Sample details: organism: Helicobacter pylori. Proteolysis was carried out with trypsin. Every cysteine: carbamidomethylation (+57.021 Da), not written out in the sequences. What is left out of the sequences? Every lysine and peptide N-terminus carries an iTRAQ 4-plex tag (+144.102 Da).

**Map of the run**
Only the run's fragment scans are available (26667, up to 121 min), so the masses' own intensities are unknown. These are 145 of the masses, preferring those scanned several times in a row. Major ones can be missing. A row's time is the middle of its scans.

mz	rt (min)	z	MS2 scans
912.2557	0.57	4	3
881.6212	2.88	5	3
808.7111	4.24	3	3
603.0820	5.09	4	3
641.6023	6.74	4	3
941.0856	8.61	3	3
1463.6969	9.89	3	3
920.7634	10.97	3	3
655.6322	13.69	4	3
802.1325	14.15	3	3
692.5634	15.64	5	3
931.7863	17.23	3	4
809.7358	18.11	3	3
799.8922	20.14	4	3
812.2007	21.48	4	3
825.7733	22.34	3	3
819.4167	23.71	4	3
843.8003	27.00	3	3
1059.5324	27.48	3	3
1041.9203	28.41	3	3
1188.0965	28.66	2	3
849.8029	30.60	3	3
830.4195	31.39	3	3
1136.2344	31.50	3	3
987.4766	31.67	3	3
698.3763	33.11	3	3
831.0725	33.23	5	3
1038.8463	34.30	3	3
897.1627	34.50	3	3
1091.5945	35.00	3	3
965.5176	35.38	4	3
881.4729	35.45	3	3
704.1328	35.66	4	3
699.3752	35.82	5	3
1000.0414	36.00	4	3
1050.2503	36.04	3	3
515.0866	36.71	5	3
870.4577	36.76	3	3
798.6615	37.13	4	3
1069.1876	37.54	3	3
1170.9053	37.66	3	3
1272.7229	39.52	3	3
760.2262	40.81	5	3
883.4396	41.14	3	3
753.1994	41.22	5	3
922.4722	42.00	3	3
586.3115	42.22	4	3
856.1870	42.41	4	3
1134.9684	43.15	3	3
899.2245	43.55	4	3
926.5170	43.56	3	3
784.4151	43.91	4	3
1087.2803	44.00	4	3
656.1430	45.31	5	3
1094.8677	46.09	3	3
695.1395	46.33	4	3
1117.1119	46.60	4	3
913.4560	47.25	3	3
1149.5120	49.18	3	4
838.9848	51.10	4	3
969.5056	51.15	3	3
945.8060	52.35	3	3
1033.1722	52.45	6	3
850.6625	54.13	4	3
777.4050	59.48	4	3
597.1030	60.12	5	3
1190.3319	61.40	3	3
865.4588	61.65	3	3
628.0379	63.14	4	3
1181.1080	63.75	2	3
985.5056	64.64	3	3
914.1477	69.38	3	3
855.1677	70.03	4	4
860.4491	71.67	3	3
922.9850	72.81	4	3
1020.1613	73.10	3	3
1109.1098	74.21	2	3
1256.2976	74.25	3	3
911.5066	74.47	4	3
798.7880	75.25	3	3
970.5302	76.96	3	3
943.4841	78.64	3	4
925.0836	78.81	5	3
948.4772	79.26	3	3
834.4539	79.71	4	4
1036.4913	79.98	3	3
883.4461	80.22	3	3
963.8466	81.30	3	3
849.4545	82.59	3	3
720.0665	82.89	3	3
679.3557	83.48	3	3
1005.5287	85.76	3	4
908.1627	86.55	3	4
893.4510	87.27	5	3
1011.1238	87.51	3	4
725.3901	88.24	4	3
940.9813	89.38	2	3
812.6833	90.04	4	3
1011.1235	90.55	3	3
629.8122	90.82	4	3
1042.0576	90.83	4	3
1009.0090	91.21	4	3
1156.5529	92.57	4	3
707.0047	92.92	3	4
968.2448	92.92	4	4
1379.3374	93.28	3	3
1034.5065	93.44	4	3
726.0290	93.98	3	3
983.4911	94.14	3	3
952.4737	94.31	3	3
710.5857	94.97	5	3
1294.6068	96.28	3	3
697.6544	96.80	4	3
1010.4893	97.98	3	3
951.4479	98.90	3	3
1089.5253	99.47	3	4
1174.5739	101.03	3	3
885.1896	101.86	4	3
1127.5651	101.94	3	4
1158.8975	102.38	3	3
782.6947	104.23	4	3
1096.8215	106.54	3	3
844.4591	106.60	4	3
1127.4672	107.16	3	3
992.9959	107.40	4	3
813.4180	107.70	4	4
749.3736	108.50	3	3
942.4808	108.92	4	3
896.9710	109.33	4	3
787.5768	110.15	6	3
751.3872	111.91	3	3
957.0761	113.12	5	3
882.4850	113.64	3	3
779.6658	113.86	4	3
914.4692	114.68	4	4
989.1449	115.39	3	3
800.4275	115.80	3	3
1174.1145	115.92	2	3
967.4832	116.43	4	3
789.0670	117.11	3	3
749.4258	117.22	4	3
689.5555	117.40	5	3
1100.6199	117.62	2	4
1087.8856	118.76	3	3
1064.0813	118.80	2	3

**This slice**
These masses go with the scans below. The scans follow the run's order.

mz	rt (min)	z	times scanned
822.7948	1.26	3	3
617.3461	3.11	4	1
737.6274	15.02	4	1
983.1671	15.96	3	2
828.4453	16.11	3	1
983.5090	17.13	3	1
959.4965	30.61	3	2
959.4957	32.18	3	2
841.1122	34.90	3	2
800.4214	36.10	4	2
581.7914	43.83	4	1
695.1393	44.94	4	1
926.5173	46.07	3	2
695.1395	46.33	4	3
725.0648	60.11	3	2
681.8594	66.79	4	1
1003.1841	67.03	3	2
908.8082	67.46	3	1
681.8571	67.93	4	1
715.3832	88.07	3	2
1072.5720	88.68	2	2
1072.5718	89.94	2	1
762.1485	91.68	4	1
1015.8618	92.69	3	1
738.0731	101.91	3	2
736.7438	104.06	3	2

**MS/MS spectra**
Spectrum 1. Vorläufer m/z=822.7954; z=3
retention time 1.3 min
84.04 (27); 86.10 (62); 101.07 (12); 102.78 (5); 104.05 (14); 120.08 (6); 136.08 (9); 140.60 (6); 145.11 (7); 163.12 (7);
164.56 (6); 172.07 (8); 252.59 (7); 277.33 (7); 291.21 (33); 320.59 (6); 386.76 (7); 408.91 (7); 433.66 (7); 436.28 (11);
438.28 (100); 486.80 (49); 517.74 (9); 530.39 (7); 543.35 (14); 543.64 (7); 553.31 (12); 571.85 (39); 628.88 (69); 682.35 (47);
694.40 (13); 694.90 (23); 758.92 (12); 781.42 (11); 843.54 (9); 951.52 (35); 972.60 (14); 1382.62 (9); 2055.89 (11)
Ranked matches:
#1 LKLEAELGNMQGLVEDFK (confidence 0.99)
Explained peaks: {"Imm-E-H2O": 84.04, "Imm-L/I": 86.10, "Imm-Q": 101.07, "Imm-M": 104.05, "Imm-F": 120.08, "internal GN": 172.07, "y1+": 291.21, "b4++": 386.76, "y2+": 438.28, "b6++": 486.80, "b2+": 530.39, "b7++": 543.35, "y3+": 553.31, "b8++": 571.85, "b9++": 628.88, "y4+": 682.35, "b10++": 694.40, "y5+": 781.42, "y7+": 951.52, "b6+": 972.60}

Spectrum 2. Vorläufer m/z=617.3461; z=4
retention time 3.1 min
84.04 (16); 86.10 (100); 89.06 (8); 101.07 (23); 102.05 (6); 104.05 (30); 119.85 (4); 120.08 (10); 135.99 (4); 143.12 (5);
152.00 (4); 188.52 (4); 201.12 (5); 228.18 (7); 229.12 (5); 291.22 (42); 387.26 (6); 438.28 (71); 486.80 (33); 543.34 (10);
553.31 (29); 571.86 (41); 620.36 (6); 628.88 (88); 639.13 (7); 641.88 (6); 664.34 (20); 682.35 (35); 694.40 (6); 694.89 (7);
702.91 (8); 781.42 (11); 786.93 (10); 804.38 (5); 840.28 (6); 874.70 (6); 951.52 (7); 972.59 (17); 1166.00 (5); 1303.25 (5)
Same neutral mass as scan 1, in a different charge state, but 2 min later. Shared peaks include scan 1's b9++, b10++, y1+, y2+, y3+, y4+, y5+ and y7+.
Ranked matches:
#1 LKLEAELGNMQGLVEDFK (confidence 0.99)
Explained peaks: {"Imm-E-H2O": 84.04, "Imm-L/I": 86.10, "Imm-Q": 101.07, "Imm-E": 102.05, "Imm-M": 104.05, "Imm-F": 120.08, "internal VE-CO": 201.12, "internal VE": 229.12, "y1+": 291.22, "y2+": 438.28, "b6++": 486.80, "b7++": 543.34, "y3+": 553.31, "b8++": 571.86, "b9-NH3++": 620.36, "b9++": 628.88, "y4-H2O+": 664.34, "y4+": 682.35, "b10++": 694.40, "y5+": 781.42, "b12++": 786.93, "y7+": 951.52, "b6+": 972.59}

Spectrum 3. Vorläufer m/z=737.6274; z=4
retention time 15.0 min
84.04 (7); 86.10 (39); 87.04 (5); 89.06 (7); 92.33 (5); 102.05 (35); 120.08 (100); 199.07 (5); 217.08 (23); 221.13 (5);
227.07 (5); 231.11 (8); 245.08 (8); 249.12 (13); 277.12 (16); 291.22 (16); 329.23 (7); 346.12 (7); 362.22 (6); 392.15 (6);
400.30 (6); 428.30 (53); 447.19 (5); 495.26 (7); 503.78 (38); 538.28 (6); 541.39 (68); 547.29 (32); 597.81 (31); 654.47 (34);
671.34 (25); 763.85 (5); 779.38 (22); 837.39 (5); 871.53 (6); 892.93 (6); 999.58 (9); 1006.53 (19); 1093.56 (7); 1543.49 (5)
Ranked matches:
#1 IAVLITDEFEDSEFTSPADEFRK (confidence 0.99)
Explained peaks: {"Imm-E-H2O": 84.04, "Imm-L/I": 86.10, "Imm-E": 102.05, "Imm-F": 120.08, "internal TD-H2O": 199.07, "internal TD": 217.08, "internal DE-H2O": 227.07, "internal DE": 245.08, "internal EF": 277.12, "y1+": 291.22, "b2+": 329.23, "internal TDE": 346.12, "y4++": 362.22, "internal DEF": 392.15, "a3+": 400.30, "b3+": 428.30, "y7-NH3++": 495.26, "y7++": 503.78, "y8-H2O++": 538.28, "b4+": 541.39, "y8++": 547.29, "y9++": 597.81, "b5+": 654.47, "y10++": 671.34, "y12++": 779.38, "b8+": 999.58, "y7+": 1006.53, "y8+": 1093.56}

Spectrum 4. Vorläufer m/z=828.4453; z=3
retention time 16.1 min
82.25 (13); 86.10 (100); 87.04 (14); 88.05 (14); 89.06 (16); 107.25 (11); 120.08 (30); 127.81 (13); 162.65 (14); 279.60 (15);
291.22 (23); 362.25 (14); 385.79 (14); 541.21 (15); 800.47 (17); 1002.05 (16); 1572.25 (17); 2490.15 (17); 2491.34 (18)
Ranked matches: no peptide assigned

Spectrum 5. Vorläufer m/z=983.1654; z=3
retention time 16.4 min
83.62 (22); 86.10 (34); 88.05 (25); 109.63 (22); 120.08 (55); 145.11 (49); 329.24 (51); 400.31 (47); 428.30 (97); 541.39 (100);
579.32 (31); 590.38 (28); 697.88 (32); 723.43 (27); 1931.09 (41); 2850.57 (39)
Same neutral mass as scan 3, at another charge. Recurring here: that scan's b2+, b3+ and b4+.
Ranked matches:
#1 IAVLITDEFEDSEFTSPADEFRK (confidence 0.60)
Explained peaks: {"Imm-L/I": 86.10, "Imm-F": 120.08, "b2+": 329.24, "a3+": 400.31, "b3+": 428.30, "b4+": 541.39, "y4+": 723.43}

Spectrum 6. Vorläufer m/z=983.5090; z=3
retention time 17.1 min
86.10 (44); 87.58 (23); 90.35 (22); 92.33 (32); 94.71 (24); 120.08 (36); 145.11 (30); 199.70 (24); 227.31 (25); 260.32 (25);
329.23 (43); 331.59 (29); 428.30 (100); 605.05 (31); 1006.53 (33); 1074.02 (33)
Ranked matches:
#1 IAVLITDEFEDSEFTSPADEFRK via the M+1 peak (confidence 0.40)
Explained peaks: {"Imm-L/I": 86.10, "Imm-F": 120.08, "b2+": 329.23, "b3+": 428.30, "y7+": 1006.53}

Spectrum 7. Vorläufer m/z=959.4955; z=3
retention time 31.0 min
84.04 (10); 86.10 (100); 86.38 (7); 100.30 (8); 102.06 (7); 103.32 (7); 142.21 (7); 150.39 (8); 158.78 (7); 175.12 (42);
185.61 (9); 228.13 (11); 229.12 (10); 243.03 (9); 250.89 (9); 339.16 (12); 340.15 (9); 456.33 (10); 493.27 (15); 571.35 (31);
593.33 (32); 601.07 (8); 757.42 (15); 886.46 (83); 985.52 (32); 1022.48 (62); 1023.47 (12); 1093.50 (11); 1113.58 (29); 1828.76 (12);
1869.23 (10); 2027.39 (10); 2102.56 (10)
Ranked matches:
#1 VVLDGEEVQIDILDTAGQEDYAAIR (confidence 0.90)
Explained peaks: {"Imm-E-H2O": 84.04, "Imm-L/I": 86.10, "Imm-E": 102.06, "y1+": 175.12, "internal VQ": 228.13, "internal LD": 229.12, "b3+": 456.33, "b4+": 571.35, "y5+": 593.33, "b6+": 757.42, "b7+": 886.46, "b8+": 985.52, "y9+": 1022.48, "b9+": 1113.58}

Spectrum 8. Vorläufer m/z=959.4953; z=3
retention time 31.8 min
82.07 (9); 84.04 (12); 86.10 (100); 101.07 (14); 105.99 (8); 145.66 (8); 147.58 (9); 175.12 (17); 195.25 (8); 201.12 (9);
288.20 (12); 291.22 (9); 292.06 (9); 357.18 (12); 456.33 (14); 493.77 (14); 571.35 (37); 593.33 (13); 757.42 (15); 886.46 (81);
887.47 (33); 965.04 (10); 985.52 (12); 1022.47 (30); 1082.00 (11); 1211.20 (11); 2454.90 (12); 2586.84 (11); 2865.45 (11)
The same precursor as scan 7. Shared peaks include that scan's b3+, b4+, b6+, b7+, b8+, y1+, y5+ and y9+.
Ranked matches:
#1 VVLDGEEVQIDILDTAGQEDYAAIR (confidence 0.90)
Explained peaks: {"Imm-E-H2O": 84.04, "Imm-L/I": 86.10, "Imm-Q": 101.07, "y1+": 175.12, "y2+": 288.20, "internal EVQ": 357.18, "b3+": 456.33, "b4+": 571.35, "y5+": 593.33, "b6+": 757.42, "b7+": 886.46, "b8+": 985.52, "y9+": 1022.47}

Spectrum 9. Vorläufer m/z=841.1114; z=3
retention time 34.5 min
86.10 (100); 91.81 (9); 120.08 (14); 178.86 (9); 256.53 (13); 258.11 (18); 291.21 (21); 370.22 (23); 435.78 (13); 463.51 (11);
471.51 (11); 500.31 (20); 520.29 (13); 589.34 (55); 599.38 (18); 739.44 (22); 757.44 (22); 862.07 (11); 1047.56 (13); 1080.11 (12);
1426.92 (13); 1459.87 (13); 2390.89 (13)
Ranked matches:
#1 ELLVSALQELESSTSNSPSNK (confidence 0.90)
Explained peaks: {"Imm-L/I": 86.10, "internal QE": 258.11, "y1+": 291.21, "b3+": 500.31, "y4+": 589.34, "b4+": 599.38, "b6-H2O+": 739.44, "b6+": 757.44}

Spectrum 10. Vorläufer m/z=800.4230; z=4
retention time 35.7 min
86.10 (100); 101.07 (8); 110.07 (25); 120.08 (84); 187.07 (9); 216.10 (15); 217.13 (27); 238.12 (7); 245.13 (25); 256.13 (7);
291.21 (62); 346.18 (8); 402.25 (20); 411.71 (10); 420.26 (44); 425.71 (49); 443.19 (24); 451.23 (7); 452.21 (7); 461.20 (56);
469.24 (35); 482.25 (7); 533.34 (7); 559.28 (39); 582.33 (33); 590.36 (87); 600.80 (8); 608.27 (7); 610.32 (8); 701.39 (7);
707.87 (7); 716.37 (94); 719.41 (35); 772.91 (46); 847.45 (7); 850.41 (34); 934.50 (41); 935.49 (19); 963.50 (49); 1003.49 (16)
Ranked matches:
#1 DGIEPGHIPGTVNIPFTDFLSQEGLEK (confidence 0.90)
Explained peaks: {"Imm-L/I": 86.10, "Imm-Q": 101.07, "Imm-H": 110.07, "Imm-F": 120.08, "internal EG": 187.07, "internal SQ": 216.10, "internal PF-CO": 217.13, "internal PGT-H2O": 238.12, "internal PF": 245.13, "internal PGT": 256.13, "y1+": 291.21, "internal PFT": 346.18, "a3+": 402.25, "y2+": 420.26, "b7++": 425.71, "internal PFTD": 461.20, "internal PGTVN": 469.24, "b8++": 482.25, "y3+": 533.34, "b4+": 559.28, "y4+": 590.36, "b11-H2O++": 600.80, "internal PFTDF": 608.27, "y5-H2O+": 701.39, "b13-NH3++": 707.87, "b13++": 716.37, "y5+": 719.41, "b14++": 772.91, "y6+": 847.45, "b7+": 850.41, "y7+": 934.50, "b8+": 963.50}

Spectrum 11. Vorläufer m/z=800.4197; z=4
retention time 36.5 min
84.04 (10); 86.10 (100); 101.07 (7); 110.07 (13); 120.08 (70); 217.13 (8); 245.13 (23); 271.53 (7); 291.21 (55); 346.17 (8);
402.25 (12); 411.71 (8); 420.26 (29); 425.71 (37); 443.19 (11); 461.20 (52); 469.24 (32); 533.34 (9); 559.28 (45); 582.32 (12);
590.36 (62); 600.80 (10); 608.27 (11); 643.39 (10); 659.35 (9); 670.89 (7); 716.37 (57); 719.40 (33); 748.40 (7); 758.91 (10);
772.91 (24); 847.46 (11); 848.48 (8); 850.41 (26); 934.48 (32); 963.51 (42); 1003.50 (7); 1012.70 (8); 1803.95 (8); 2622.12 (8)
The same precursor as scan 10. Recurring here: that scan's b14++, y1+, y2+, y3+, y4+, y5+, y6+ and y7+.
Ranked matches:
#1 DGIEPGHIPGTVNIPFTDFLSQEGLEK (confidence 0.99)
Explained peaks: {"Imm-E-H2O": 84.04, "Imm-L/I": 86.10, "Imm-Q": 101.07, "Imm-H": 110.07, "Imm-F": 120.08, "internal PF-CO": 217.13, "internal PF": 245.13, "y1+": 291.21, "a3+": 402.25, "y2+": 420.26, "b7++": 425.71, "internal PFTD": 461.20, "internal PGTVN": 469.24, "y3+": 533.34, "b4+": 559.28, "internal PGTVNI": 582.32, "y4+": 590.36, "b11-H2O++": 600.80, "internal PFTDF": 608.27, "b12++": 659.35, "b13++": 716.37, "y5+": 719.40, "b14++": 772.91, "y6+": 847.46, "b7+": 850.41, "y7+": 934.48, "b8+": 963.51}

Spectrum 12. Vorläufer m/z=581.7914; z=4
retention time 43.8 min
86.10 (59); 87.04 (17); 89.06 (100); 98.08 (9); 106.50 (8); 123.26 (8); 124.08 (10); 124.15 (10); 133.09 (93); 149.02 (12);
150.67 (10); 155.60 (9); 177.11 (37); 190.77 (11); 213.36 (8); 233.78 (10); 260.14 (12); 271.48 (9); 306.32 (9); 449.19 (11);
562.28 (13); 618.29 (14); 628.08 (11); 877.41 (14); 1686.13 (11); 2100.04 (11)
Ranked matches:
#1 DPEGAVAHAQDVISDLLCNR (confidence 0.90)
Explained peaks: {"Imm-L/I": 86.10, "b1+": 260.14, "y3+": 449.19, "y4+": 562.28, "b11++": 618.29, "y7+": 877.41}

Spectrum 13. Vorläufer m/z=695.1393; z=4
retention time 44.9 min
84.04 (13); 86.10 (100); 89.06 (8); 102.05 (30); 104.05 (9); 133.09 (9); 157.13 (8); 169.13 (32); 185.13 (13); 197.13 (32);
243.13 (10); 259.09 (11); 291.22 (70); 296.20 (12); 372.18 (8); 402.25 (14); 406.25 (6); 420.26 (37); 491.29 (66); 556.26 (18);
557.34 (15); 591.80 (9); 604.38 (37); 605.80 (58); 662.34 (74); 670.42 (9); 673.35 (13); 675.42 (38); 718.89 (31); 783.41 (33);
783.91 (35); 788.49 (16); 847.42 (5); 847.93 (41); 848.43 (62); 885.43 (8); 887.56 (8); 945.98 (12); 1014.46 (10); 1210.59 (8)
Ranked matches:
#1 AWRDPDEPVLLEEPVVLALAEK (confidence 0.99)
Explained peaks: {"Imm-E-H2O": 84.04, "Imm-L/I": 86.10, "Imm-E": 102.05, "internal LA-CO": 157.13, "internal PV-CO": 169.13, "internal LA": 185.13, "internal PV": 197.13, "internal LE": 243.13, "internal EE": 259.09, "y1+": 291.22, "internal PVV": 296.20, "internal LEE": 372.18, "y2-H2O+": 402.25, "y2+": 420.26, "y3+": 491.29, "b8++": 556.26, "y4+": 604.38, "b9++": 605.80, "b10++": 662.34, "b4+": 673.35, "y5+": 675.42, "b11++": 718.89, "b12++": 783.41, "b12++ iso1": 783.91, "y6+": 788.49, "b13++": 847.93, "b13++ iso1": 848.43, "b6+": 885.43, "y7+": 887.56, "b15++": 945.98, "b7+": 1014.46, "b9+": 1210.59}

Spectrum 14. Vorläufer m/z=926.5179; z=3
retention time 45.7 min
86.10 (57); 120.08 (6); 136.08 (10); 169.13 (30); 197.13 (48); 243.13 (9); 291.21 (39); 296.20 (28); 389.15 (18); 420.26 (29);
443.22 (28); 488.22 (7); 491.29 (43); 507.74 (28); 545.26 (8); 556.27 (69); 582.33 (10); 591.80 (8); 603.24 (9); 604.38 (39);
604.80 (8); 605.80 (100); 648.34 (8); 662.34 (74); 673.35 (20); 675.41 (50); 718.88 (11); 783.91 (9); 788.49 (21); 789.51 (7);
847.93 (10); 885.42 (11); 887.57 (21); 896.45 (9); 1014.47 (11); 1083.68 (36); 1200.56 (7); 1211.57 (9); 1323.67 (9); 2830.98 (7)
The same neutral mass as scan 13, at another charge. The peaks in common include scan 13's b13++, y1+, y2+, y3+, y4+, y5+, y6+ and y7+.
Ranked matches:
#1 AWRDPDEPVLLEEPVVLALAEK (confidence 0.99)
Explained peaks: {"Imm-L/I": 86.10, "internal PV-CO": 169.13, "internal PV": 197.13, "internal LE": 243.13, "y1+": 291.21, "internal PVV": 296.20, "y2+": 420.26, "b6++": 443.22, "y3+": 491.29, "b7++": 507.74, "b8++": 556.27, "y4+": 604.38, "b9++": 605.80, "b10++": 662.34, "b4+": 673.35, "y5+": 675.41, "b11++": 718.88, "y6+": 788.49, "b13++": 847.93, "b6+": 885.42, "y7+": 887.57, "b14++": 896.45, "b7+": 1014.47, "y9+": 1083.68, "b10+": 1323.67}

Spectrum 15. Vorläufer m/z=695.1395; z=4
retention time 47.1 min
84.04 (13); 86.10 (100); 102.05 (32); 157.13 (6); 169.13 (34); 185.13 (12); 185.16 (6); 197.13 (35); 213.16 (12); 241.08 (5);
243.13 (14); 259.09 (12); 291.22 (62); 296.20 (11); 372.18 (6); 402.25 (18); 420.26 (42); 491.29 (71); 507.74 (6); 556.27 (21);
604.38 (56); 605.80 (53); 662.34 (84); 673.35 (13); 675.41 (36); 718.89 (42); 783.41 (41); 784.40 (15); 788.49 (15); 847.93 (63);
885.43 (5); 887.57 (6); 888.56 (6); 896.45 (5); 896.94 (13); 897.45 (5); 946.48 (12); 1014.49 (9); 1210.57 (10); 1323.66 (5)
Same precursor as scan 13, but 2 min later. The peaks in common include scan 13's b13++, y1+, y2+, y3+, y4+, y5+, y6+ and y7+.
Ranked matches:
#1 AWRDPDEPVLLEEPVVLALAEK (confidence 0.99)
Explained peaks: {"Imm-E-H2O": 84.04, "Imm-L/I": 86.10, "Imm-E": 102.05, "internal LA-CO": 157.13, "internal PV-CO": 169.13, "internal LA": 185.13, "internal VL-CO": 185.16, "internal PV": 197.13, "internal VL": 213.16, "internal EE-H2O": 241.08, "internal LE": 243.13, "internal EE": 259.09, "y1+": 291.22, "internal PVV": 296.20, "internal LEE": 372.18, "y2-H2O+": 402.25, "y2+": 420.26, "y3+": 491.29, "b7++": 507.74, "b8++": 556.27, "y4+": 604.38, "b9++": 605.80, "b10++": 662.34, "b4+": 673.35, "y5+": 675.41, "b11++": 718.89, "b12++": 783.41, "y6+": 788.49, "b13++": 847.93, "b6+": 885.43, "y7+": 887.57, "b14++": 896.45}

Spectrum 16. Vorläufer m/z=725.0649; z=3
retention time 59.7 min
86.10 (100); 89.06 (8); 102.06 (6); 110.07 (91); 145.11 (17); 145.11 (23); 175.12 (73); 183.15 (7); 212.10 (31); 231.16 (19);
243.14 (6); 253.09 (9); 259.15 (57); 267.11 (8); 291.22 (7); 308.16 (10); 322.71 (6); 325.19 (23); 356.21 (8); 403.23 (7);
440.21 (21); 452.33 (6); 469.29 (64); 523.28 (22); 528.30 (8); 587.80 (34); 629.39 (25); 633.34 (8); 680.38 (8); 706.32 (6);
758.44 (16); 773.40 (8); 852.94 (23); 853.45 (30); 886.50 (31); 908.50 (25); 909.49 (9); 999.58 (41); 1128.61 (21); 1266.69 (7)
Ranked matches:
#1 NPLPNIDHELQELLIDR (confidence 0.99)
Explained peaks: {"Imm-L/I": 86.10, "Imm-E": 102.06, "Imm-H": 110.07, "y1+": 175.12, "internal PN": 212.10, "a1+": 231.16, "internal EL": 243.14, "internal DH": 253.09, "b1+": 259.15, "internal HE": 267.11, "internal LPN": 325.19, "b2+": 356.21, "y3+": 403.23, "internal PNID": 440.21, "b3+": 469.29, "b8++": 523.28, "b9++": 587.80, "y5+": 629.39, "y10++": 633.34, "b5+": 680.38, "y6+": 758.44, "y14++": 852.94, "y14++ iso1": 853.45, "y7+": 886.50, "b7+": 908.50, "y15++": 909.49, "y8+": 999.58, "y9+": 1128.61}

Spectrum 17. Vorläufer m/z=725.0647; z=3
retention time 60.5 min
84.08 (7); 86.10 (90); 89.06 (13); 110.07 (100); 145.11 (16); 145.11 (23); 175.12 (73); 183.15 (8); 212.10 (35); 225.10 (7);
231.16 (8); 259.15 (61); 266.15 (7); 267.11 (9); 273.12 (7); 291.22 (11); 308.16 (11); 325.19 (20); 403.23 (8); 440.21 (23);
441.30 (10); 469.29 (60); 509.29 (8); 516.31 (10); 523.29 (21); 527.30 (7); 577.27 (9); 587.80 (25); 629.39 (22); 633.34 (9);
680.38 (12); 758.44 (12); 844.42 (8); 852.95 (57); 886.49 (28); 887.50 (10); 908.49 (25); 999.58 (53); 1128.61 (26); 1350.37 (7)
The same precursor as scan 16. The peaks in common include scan 16's y3+, y5+, y6+, y7+, y8+, y9+, y10++ and y14++.
Ranked matches:
#1 NPLPNIDHELQELLIDR (confidence 0.99)
Explained peaks: {"Imm-L/I": 86.10, "Imm-H": 110.07, "y1+": 175.12, "internal PN": 212.10, "a1+": 231.16, "b1+": 259.15, "internal HE": 267.11, "y2-NH3+": 273.12, "internal LPN": 325.19, "y3+": 403.23, "internal PNID": 440.21, "a3+": 441.30, "b3+": 469.29, "y4+": 516.31, "b8++": 523.29, "internal PNIDH": 577.27, "b9++": 587.80, "y5+": 629.39, "y10++": 633.34, "b5+": 680.38, "y6+": 758.44, "y14-NH3++": 844.42, "y14++": 852.95, "y7+": 886.49, "b7+": 908.49, "y8+": 999.58, "y9+": 1128.61}

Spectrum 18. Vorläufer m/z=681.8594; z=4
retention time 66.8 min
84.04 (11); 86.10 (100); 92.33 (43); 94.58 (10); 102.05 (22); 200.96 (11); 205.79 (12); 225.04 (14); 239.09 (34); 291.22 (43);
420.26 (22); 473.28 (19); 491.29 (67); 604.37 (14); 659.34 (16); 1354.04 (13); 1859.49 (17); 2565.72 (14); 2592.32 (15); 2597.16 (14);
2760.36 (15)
Ranked matches:
#1 SLQADTTNTDTALTTLEEALAEK (confidence 0.90)
Explained peaks: {"Imm-E-H2O": 84.04, "Imm-L/I": 86.10, "Imm-E": 102.05, "y1+": 291.22, "y2+": 420.26, "b3+": 473.28, "y3+": 491.29, "y4+": 604.37, "b5+": 659.34}

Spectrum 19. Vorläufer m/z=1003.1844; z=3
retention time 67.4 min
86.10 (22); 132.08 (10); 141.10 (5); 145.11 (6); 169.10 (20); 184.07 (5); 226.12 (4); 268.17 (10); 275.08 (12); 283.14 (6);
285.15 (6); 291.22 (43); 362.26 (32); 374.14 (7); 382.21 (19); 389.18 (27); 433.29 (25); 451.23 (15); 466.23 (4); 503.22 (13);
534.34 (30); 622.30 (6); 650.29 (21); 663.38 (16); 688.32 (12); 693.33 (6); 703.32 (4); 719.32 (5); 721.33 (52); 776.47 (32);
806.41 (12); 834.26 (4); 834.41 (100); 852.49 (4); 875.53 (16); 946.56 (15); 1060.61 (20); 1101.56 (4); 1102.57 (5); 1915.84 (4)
Ranked matches: unassigned

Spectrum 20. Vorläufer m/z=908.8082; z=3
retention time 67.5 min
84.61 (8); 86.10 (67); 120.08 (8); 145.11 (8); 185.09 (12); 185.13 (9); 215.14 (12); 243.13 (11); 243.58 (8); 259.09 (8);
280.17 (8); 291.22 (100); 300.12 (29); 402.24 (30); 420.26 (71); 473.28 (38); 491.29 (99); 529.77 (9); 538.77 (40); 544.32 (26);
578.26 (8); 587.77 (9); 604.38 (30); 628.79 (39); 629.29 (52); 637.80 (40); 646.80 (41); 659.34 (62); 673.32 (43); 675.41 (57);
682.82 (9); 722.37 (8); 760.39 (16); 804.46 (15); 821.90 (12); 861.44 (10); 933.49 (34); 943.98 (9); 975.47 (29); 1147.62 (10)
The same neutral mass as scan 18, in a different charge state. Recurring here: scan 18's b3+, b5+, y1+, y2+, y3+ and y4+.
Ranked matches:
#1 SLQADTTNTDTALTTLEEALAEK (confidence 0.99)
Explained peaks: {"Imm-L/I": 86.10, "internal AL": 185.13, "internal LT": 215.14, "internal LE": 243.13, "internal EE": 259.09, "y1+": 291.22, "y2-H2O+": 402.24, "y2+": 420.26, "b3+": 473.28, "y3+": 491.29, "b4+": 544.32, "y4+": 604.38, "b5+": 659.34, "y5+": 675.41, "b6+": 760.39, "y6+": 804.46, "b7+": 861.44, "y7+": 933.49, "b8+": 975.47, "y9+": 1147.62}

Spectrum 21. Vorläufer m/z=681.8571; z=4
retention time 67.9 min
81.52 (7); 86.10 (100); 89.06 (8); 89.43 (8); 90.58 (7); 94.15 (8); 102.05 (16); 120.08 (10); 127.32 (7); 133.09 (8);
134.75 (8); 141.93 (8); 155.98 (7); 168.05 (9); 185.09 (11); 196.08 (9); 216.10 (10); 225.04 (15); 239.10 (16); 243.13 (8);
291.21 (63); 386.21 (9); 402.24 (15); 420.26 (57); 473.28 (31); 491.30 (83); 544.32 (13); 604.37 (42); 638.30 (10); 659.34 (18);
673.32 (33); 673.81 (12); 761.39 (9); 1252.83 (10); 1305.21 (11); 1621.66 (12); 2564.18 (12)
Same neutral mass as scan 20, at another charge and at about the same time. Shared peaks include that scan's b3+, b4+, b5+, y1+, y2+, y3+ and y4+.
Ranked matches:
#1 SLQADTTNTDTALTTLEEALAEK (confidence 0.90)
Explained peaks: {"Imm-L/I": 86.10, "Imm-E": 102.05, "internal TN": 216.10, "internal LE": 243.13, "y1+": 291.21, "y2-H2O+": 402.24, "y2+": 420.26, "b3+": 473.28, "y3+": 491.30, "b4+": 544.32, "y4+": 604.37, "b5+": 659.34}

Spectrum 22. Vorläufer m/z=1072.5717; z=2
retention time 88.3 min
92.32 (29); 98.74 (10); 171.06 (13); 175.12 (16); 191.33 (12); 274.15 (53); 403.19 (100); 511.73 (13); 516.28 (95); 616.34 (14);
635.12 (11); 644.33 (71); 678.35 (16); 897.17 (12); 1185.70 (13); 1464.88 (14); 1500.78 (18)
Ranked matches:
#1 EEIQPGDIVIIDQFIDR (confidence 0.90)
Explained peaks: {"y1+": 175.12, "b1+": 274.15, "b2+": 403.19, "b3+": 516.28, "a4+": 616.34, "b4+": 644.33, "y5+": 678.35, "y13+": 1500.78}

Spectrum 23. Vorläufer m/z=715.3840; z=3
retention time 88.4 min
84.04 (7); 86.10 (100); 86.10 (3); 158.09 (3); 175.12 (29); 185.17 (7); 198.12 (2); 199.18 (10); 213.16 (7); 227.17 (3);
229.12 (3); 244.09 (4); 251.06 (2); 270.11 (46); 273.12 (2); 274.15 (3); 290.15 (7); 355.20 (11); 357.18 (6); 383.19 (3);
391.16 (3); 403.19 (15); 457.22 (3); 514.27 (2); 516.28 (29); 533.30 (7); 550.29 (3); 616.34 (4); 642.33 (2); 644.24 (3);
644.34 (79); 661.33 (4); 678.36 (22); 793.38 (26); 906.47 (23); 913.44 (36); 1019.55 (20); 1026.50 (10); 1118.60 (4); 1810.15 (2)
Same neutral mass as scan 22, at another charge and at about the same time. The peaks in common include scan 22's b1+, b2+, b3+, b4+, y1+ and y5+.
Ranked matches:
#1 EEIQPGDIVIIDQFIDR (confidence 0.99)
Explained peaks: {"Imm-E-H2O": 84.04, "Imm-L/I": 86.10, "y1-NH3+": 158.09, "y1+": 175.12, "internal IV-CO": 185.17, "internal II-CO": 199.18, "internal IV": 213.16, "internal II": 227.17, "internal DI": 229.12, "internal DQ": 244.09, "internal PGD": 270.11, "y2-NH3+": 273.12, "b1+": 274.15, "y2+": 290.15, "internal IDQ": 357.18, "internal PGDI": 383.19, "internal DQF": 391.16, "b2+": 403.19, "b3+": 516.28, "y4+": 550.29, "a4+": 616.34, "b4+": 644.34, "y5-NH3+": 661.33, "y5+": 678.36, "y6+": 793.38, "y7+": 906.47, "b7+": 913.44, "y8+": 1019.55, "y9+": 1118.60}

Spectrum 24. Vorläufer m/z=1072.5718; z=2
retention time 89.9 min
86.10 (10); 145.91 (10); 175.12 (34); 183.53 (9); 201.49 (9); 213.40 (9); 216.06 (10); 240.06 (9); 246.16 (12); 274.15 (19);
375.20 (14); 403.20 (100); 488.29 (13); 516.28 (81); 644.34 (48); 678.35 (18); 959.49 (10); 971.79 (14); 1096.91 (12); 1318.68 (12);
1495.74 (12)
Same precursor as scan 22, but 2 min later. Shared peaks include scan 22's b1+, b2+, b3+, b4+, y1+ and y5+.
Ranked matches:
#1 EEIQPGDIVIIDQFIDR (confidence 0.90)
Explained peaks: {"Imm-L/I": 86.10, "y1+": 175.12, "a1+": 246.16, "b1+": 274.15, "a2+": 375.20, "b2+": 403.20, "b3+": 516.28, "b4+": 644.34, "y5+": 678.35}

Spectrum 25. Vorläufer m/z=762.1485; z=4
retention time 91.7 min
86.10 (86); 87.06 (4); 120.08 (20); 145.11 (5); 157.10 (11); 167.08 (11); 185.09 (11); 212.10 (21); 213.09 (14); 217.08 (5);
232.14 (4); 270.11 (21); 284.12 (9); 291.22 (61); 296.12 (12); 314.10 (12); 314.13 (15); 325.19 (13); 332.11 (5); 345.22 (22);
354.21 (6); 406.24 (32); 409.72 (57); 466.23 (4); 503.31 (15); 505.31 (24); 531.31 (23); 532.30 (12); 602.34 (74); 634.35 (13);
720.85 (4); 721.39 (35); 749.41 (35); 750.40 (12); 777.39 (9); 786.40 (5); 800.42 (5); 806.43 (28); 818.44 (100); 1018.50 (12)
Ranked matches:
#1 SIWAFGPDATGPNILVDDTLPSEVDK (confidence 0.99)
Explained peaks: {"Imm-L/I": 86.10, "Imm-N": 87.06, "Imm-F": 120.08, "internal PS-CO": 157.10, "internal PS-H2O": 167.08, "internal PS": 185.09, "internal PN": 212.10, "internal PD": 213.09, "internal DT": 217.08, "b1+": 232.14, "internal GPD": 270.11, "internal PDA": 284.12, "y1+": 291.22, "internal PSE-H2O": 296.12, "internal DDT-H2O": 314.10, "internal PSE": 314.13, "internal PNI": 325.19, "internal DDT": 332.11, "b2+": 345.22, "y2+": 406.24, "y6++": 409.72, "a3+": 503.31, "y3+": 505.31, "b3+": 531.31, "b4+": 602.34, "y4+": 634.35, "y5+": 721.39, "b5+": 749.41, "b6+": 806.43, "y6+": 818.44}

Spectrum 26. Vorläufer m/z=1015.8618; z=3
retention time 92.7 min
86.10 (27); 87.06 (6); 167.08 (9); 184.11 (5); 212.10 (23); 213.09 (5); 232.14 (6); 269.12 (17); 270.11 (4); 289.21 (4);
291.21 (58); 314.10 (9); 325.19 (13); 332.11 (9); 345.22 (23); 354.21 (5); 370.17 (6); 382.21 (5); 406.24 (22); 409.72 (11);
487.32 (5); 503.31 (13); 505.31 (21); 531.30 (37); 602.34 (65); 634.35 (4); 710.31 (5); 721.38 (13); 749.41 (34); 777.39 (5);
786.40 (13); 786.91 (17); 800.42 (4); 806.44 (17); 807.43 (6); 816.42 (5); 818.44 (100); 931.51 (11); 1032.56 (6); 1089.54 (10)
The same neutral mass as scan 25, at another charge. The peaks in common include scan 25's b6+, y1+, y2+, y3+, y4+, y5+, y6+ and y6++.
Ranked matches:
#1 SIWAFGPDATGPNILVDDTLPSEVDK (confidence 0.99)
Explained peaks: {"Imm-L/I": 86.10, "Imm-N": 87.06, "internal PN-CO": 184.11, "internal PN": 212.10, "internal PD": 213.09, "b1+": 232.14, "internal GPN": 269.12, "internal GPD": 270.11, "y1+": 291.21, "internal DDT-H2O": 314.10, "internal PNI": 325.19, "internal DDT": 332.11, "b2+": 345.22, "internal TGPN": 370.17, "internal GPNI": 382.21, "y2+": 406.24, "y6++": 409.72, "a3+": 503.31, "y3+": 505.31, "b3+": 531.30, "b4+": 602.34, "y4+": 634.35, "y5+": 721.38, "b5+": 749.41, "y6-H2O+": 800.42, "b6+": 806.44, "y6+": 818.44, "y7+": 931.51, "y8+": 1032.56, "b9+": 1089.54}

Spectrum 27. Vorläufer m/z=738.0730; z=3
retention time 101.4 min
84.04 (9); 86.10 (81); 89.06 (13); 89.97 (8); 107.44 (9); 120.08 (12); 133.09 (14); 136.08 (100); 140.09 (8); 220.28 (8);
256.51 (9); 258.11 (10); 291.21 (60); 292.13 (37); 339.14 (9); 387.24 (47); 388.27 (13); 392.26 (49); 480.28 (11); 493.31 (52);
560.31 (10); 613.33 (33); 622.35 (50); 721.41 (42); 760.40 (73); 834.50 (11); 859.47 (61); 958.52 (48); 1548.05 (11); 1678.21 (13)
Ranked matches:
#1 ELPEFVVYQEIVETTK (confidence 0.99)
Explained peaks: {"Imm-E-H2O": 84.04, "Imm-L/I": 86.10, "Imm-F": 120.08, "Imm-Y": 136.08, "internal QE": 258.11, "y1+": 291.21, "internal YQ": 292.13, "b2+": 387.24, "y2+": 392.26, "y3+": 493.31, "b4+": 613.33, "y4+": 622.35, "y5+": 721.41, "b5+": 760.40, "y6+": 834.50, "b6+": 859.47, "b7+": 958.52}

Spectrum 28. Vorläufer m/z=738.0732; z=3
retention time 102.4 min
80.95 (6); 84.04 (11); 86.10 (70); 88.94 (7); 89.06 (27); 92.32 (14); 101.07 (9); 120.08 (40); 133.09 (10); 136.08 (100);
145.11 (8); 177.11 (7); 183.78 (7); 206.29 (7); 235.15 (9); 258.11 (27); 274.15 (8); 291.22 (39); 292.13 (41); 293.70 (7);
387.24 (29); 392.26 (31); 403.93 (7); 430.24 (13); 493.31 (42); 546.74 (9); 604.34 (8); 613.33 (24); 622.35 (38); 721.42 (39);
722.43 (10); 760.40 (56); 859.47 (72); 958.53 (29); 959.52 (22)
The same precursor as scan 27. Shared peaks include scan 27's b5+, b6+, b7+, y1+, y2+, y3+, y4+ and y5+.
Ranked matches:
#1 ELPEFVVYQEIVETTK (confidence 0.99)
Explained peaks: {"Imm-E-H2O": 84.04, "Imm-L/I": 86.10, "Imm-Q": 101.07, "Imm-F": 120.08, "Imm-Y": 136.08, "internal QE": 258.11, "b1+": 274.15, "y1+": 291.22, "internal YQ": 292.13, "b2+": 387.24, "y2+": 392.26, "y3+": 493.31, "y4-H2O+": 604.34, "b4+": 613.33, "y4+": 622.35, "y5+": 721.42, "b5+": 760.40, "b6+": 859.47, "b7+": 958.53}

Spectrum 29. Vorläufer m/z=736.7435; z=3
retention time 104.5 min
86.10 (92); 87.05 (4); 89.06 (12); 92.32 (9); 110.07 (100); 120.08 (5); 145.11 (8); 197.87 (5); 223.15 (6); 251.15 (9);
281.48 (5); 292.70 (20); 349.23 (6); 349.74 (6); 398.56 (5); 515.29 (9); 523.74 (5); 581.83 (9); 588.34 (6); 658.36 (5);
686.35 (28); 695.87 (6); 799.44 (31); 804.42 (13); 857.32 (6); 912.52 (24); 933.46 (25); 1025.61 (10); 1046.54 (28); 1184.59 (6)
Ranked matches:
#1 ETQTSILEHHLLELEK (confidence 0.50)
Explained peaks: {"Imm-L/I": 86.10, "Imm-H": 110.07, "internal HL-CO": 223.15, "internal HL": 251.15, "y8++": 581.83, "b6+": 804.42, "y7+": 1025.61, "b8+": 1046.54}

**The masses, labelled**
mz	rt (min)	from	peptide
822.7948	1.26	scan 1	LKLEAELGNMQGLVEDFK
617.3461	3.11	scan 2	LKLEAELGNMQGLVEDFK
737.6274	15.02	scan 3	IAVLITDEFEDSEFTSPADEFRK
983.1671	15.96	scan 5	IAVLITDEFEDSEFTSPADEFRK (uncertain)
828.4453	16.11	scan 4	unknown
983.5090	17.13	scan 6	IAVLITDEFEDSEFTSPADEFRK via the M+1 peak (only a guess)
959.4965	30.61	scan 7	VVLDGEEVQIDILDTAGQEDYAAIR
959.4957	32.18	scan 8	VVLDGEEVQIDILDTAGQEDYAAIR
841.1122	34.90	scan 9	ELLVSALQELESSTSNSPSNK
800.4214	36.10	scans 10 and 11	DGIEPGHIPGTVNIPFTDFLSQEGLEK
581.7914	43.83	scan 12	DPEGAVAHAQDVISDLLCNR
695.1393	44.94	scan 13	AWRDPDEPVLLEEPVVLALAEK
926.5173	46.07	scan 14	AWRDPDEPVLLEEPVVLALAEK
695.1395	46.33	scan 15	AWRDPDEPVLLEEPVVLALAEK
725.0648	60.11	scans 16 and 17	NPLPNIDHELQELLIDR
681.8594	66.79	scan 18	SLQADTTNTDTALTTLEEALAEK
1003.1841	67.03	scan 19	unknown
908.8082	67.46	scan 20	SLQADTTNTDTALTTLEEALAEK
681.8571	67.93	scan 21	SLQADTTNTDTALTTLEEALAEK
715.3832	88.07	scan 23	EEIQPGDIVIIDQFIDR
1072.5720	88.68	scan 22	EEIQPGDIVIIDQFIDR
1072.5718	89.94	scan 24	EEIQPGDIVIIDQFIDR
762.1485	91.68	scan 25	SIWAFGPDATGPNILVDDTLPSEVDK
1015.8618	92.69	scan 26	SIWAFGPDATGPNILVDDTLPSEVDK
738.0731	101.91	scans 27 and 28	ELPEFVVYQEIVETTK
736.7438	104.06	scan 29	ETQTSILEHHLLELEK (only a guess)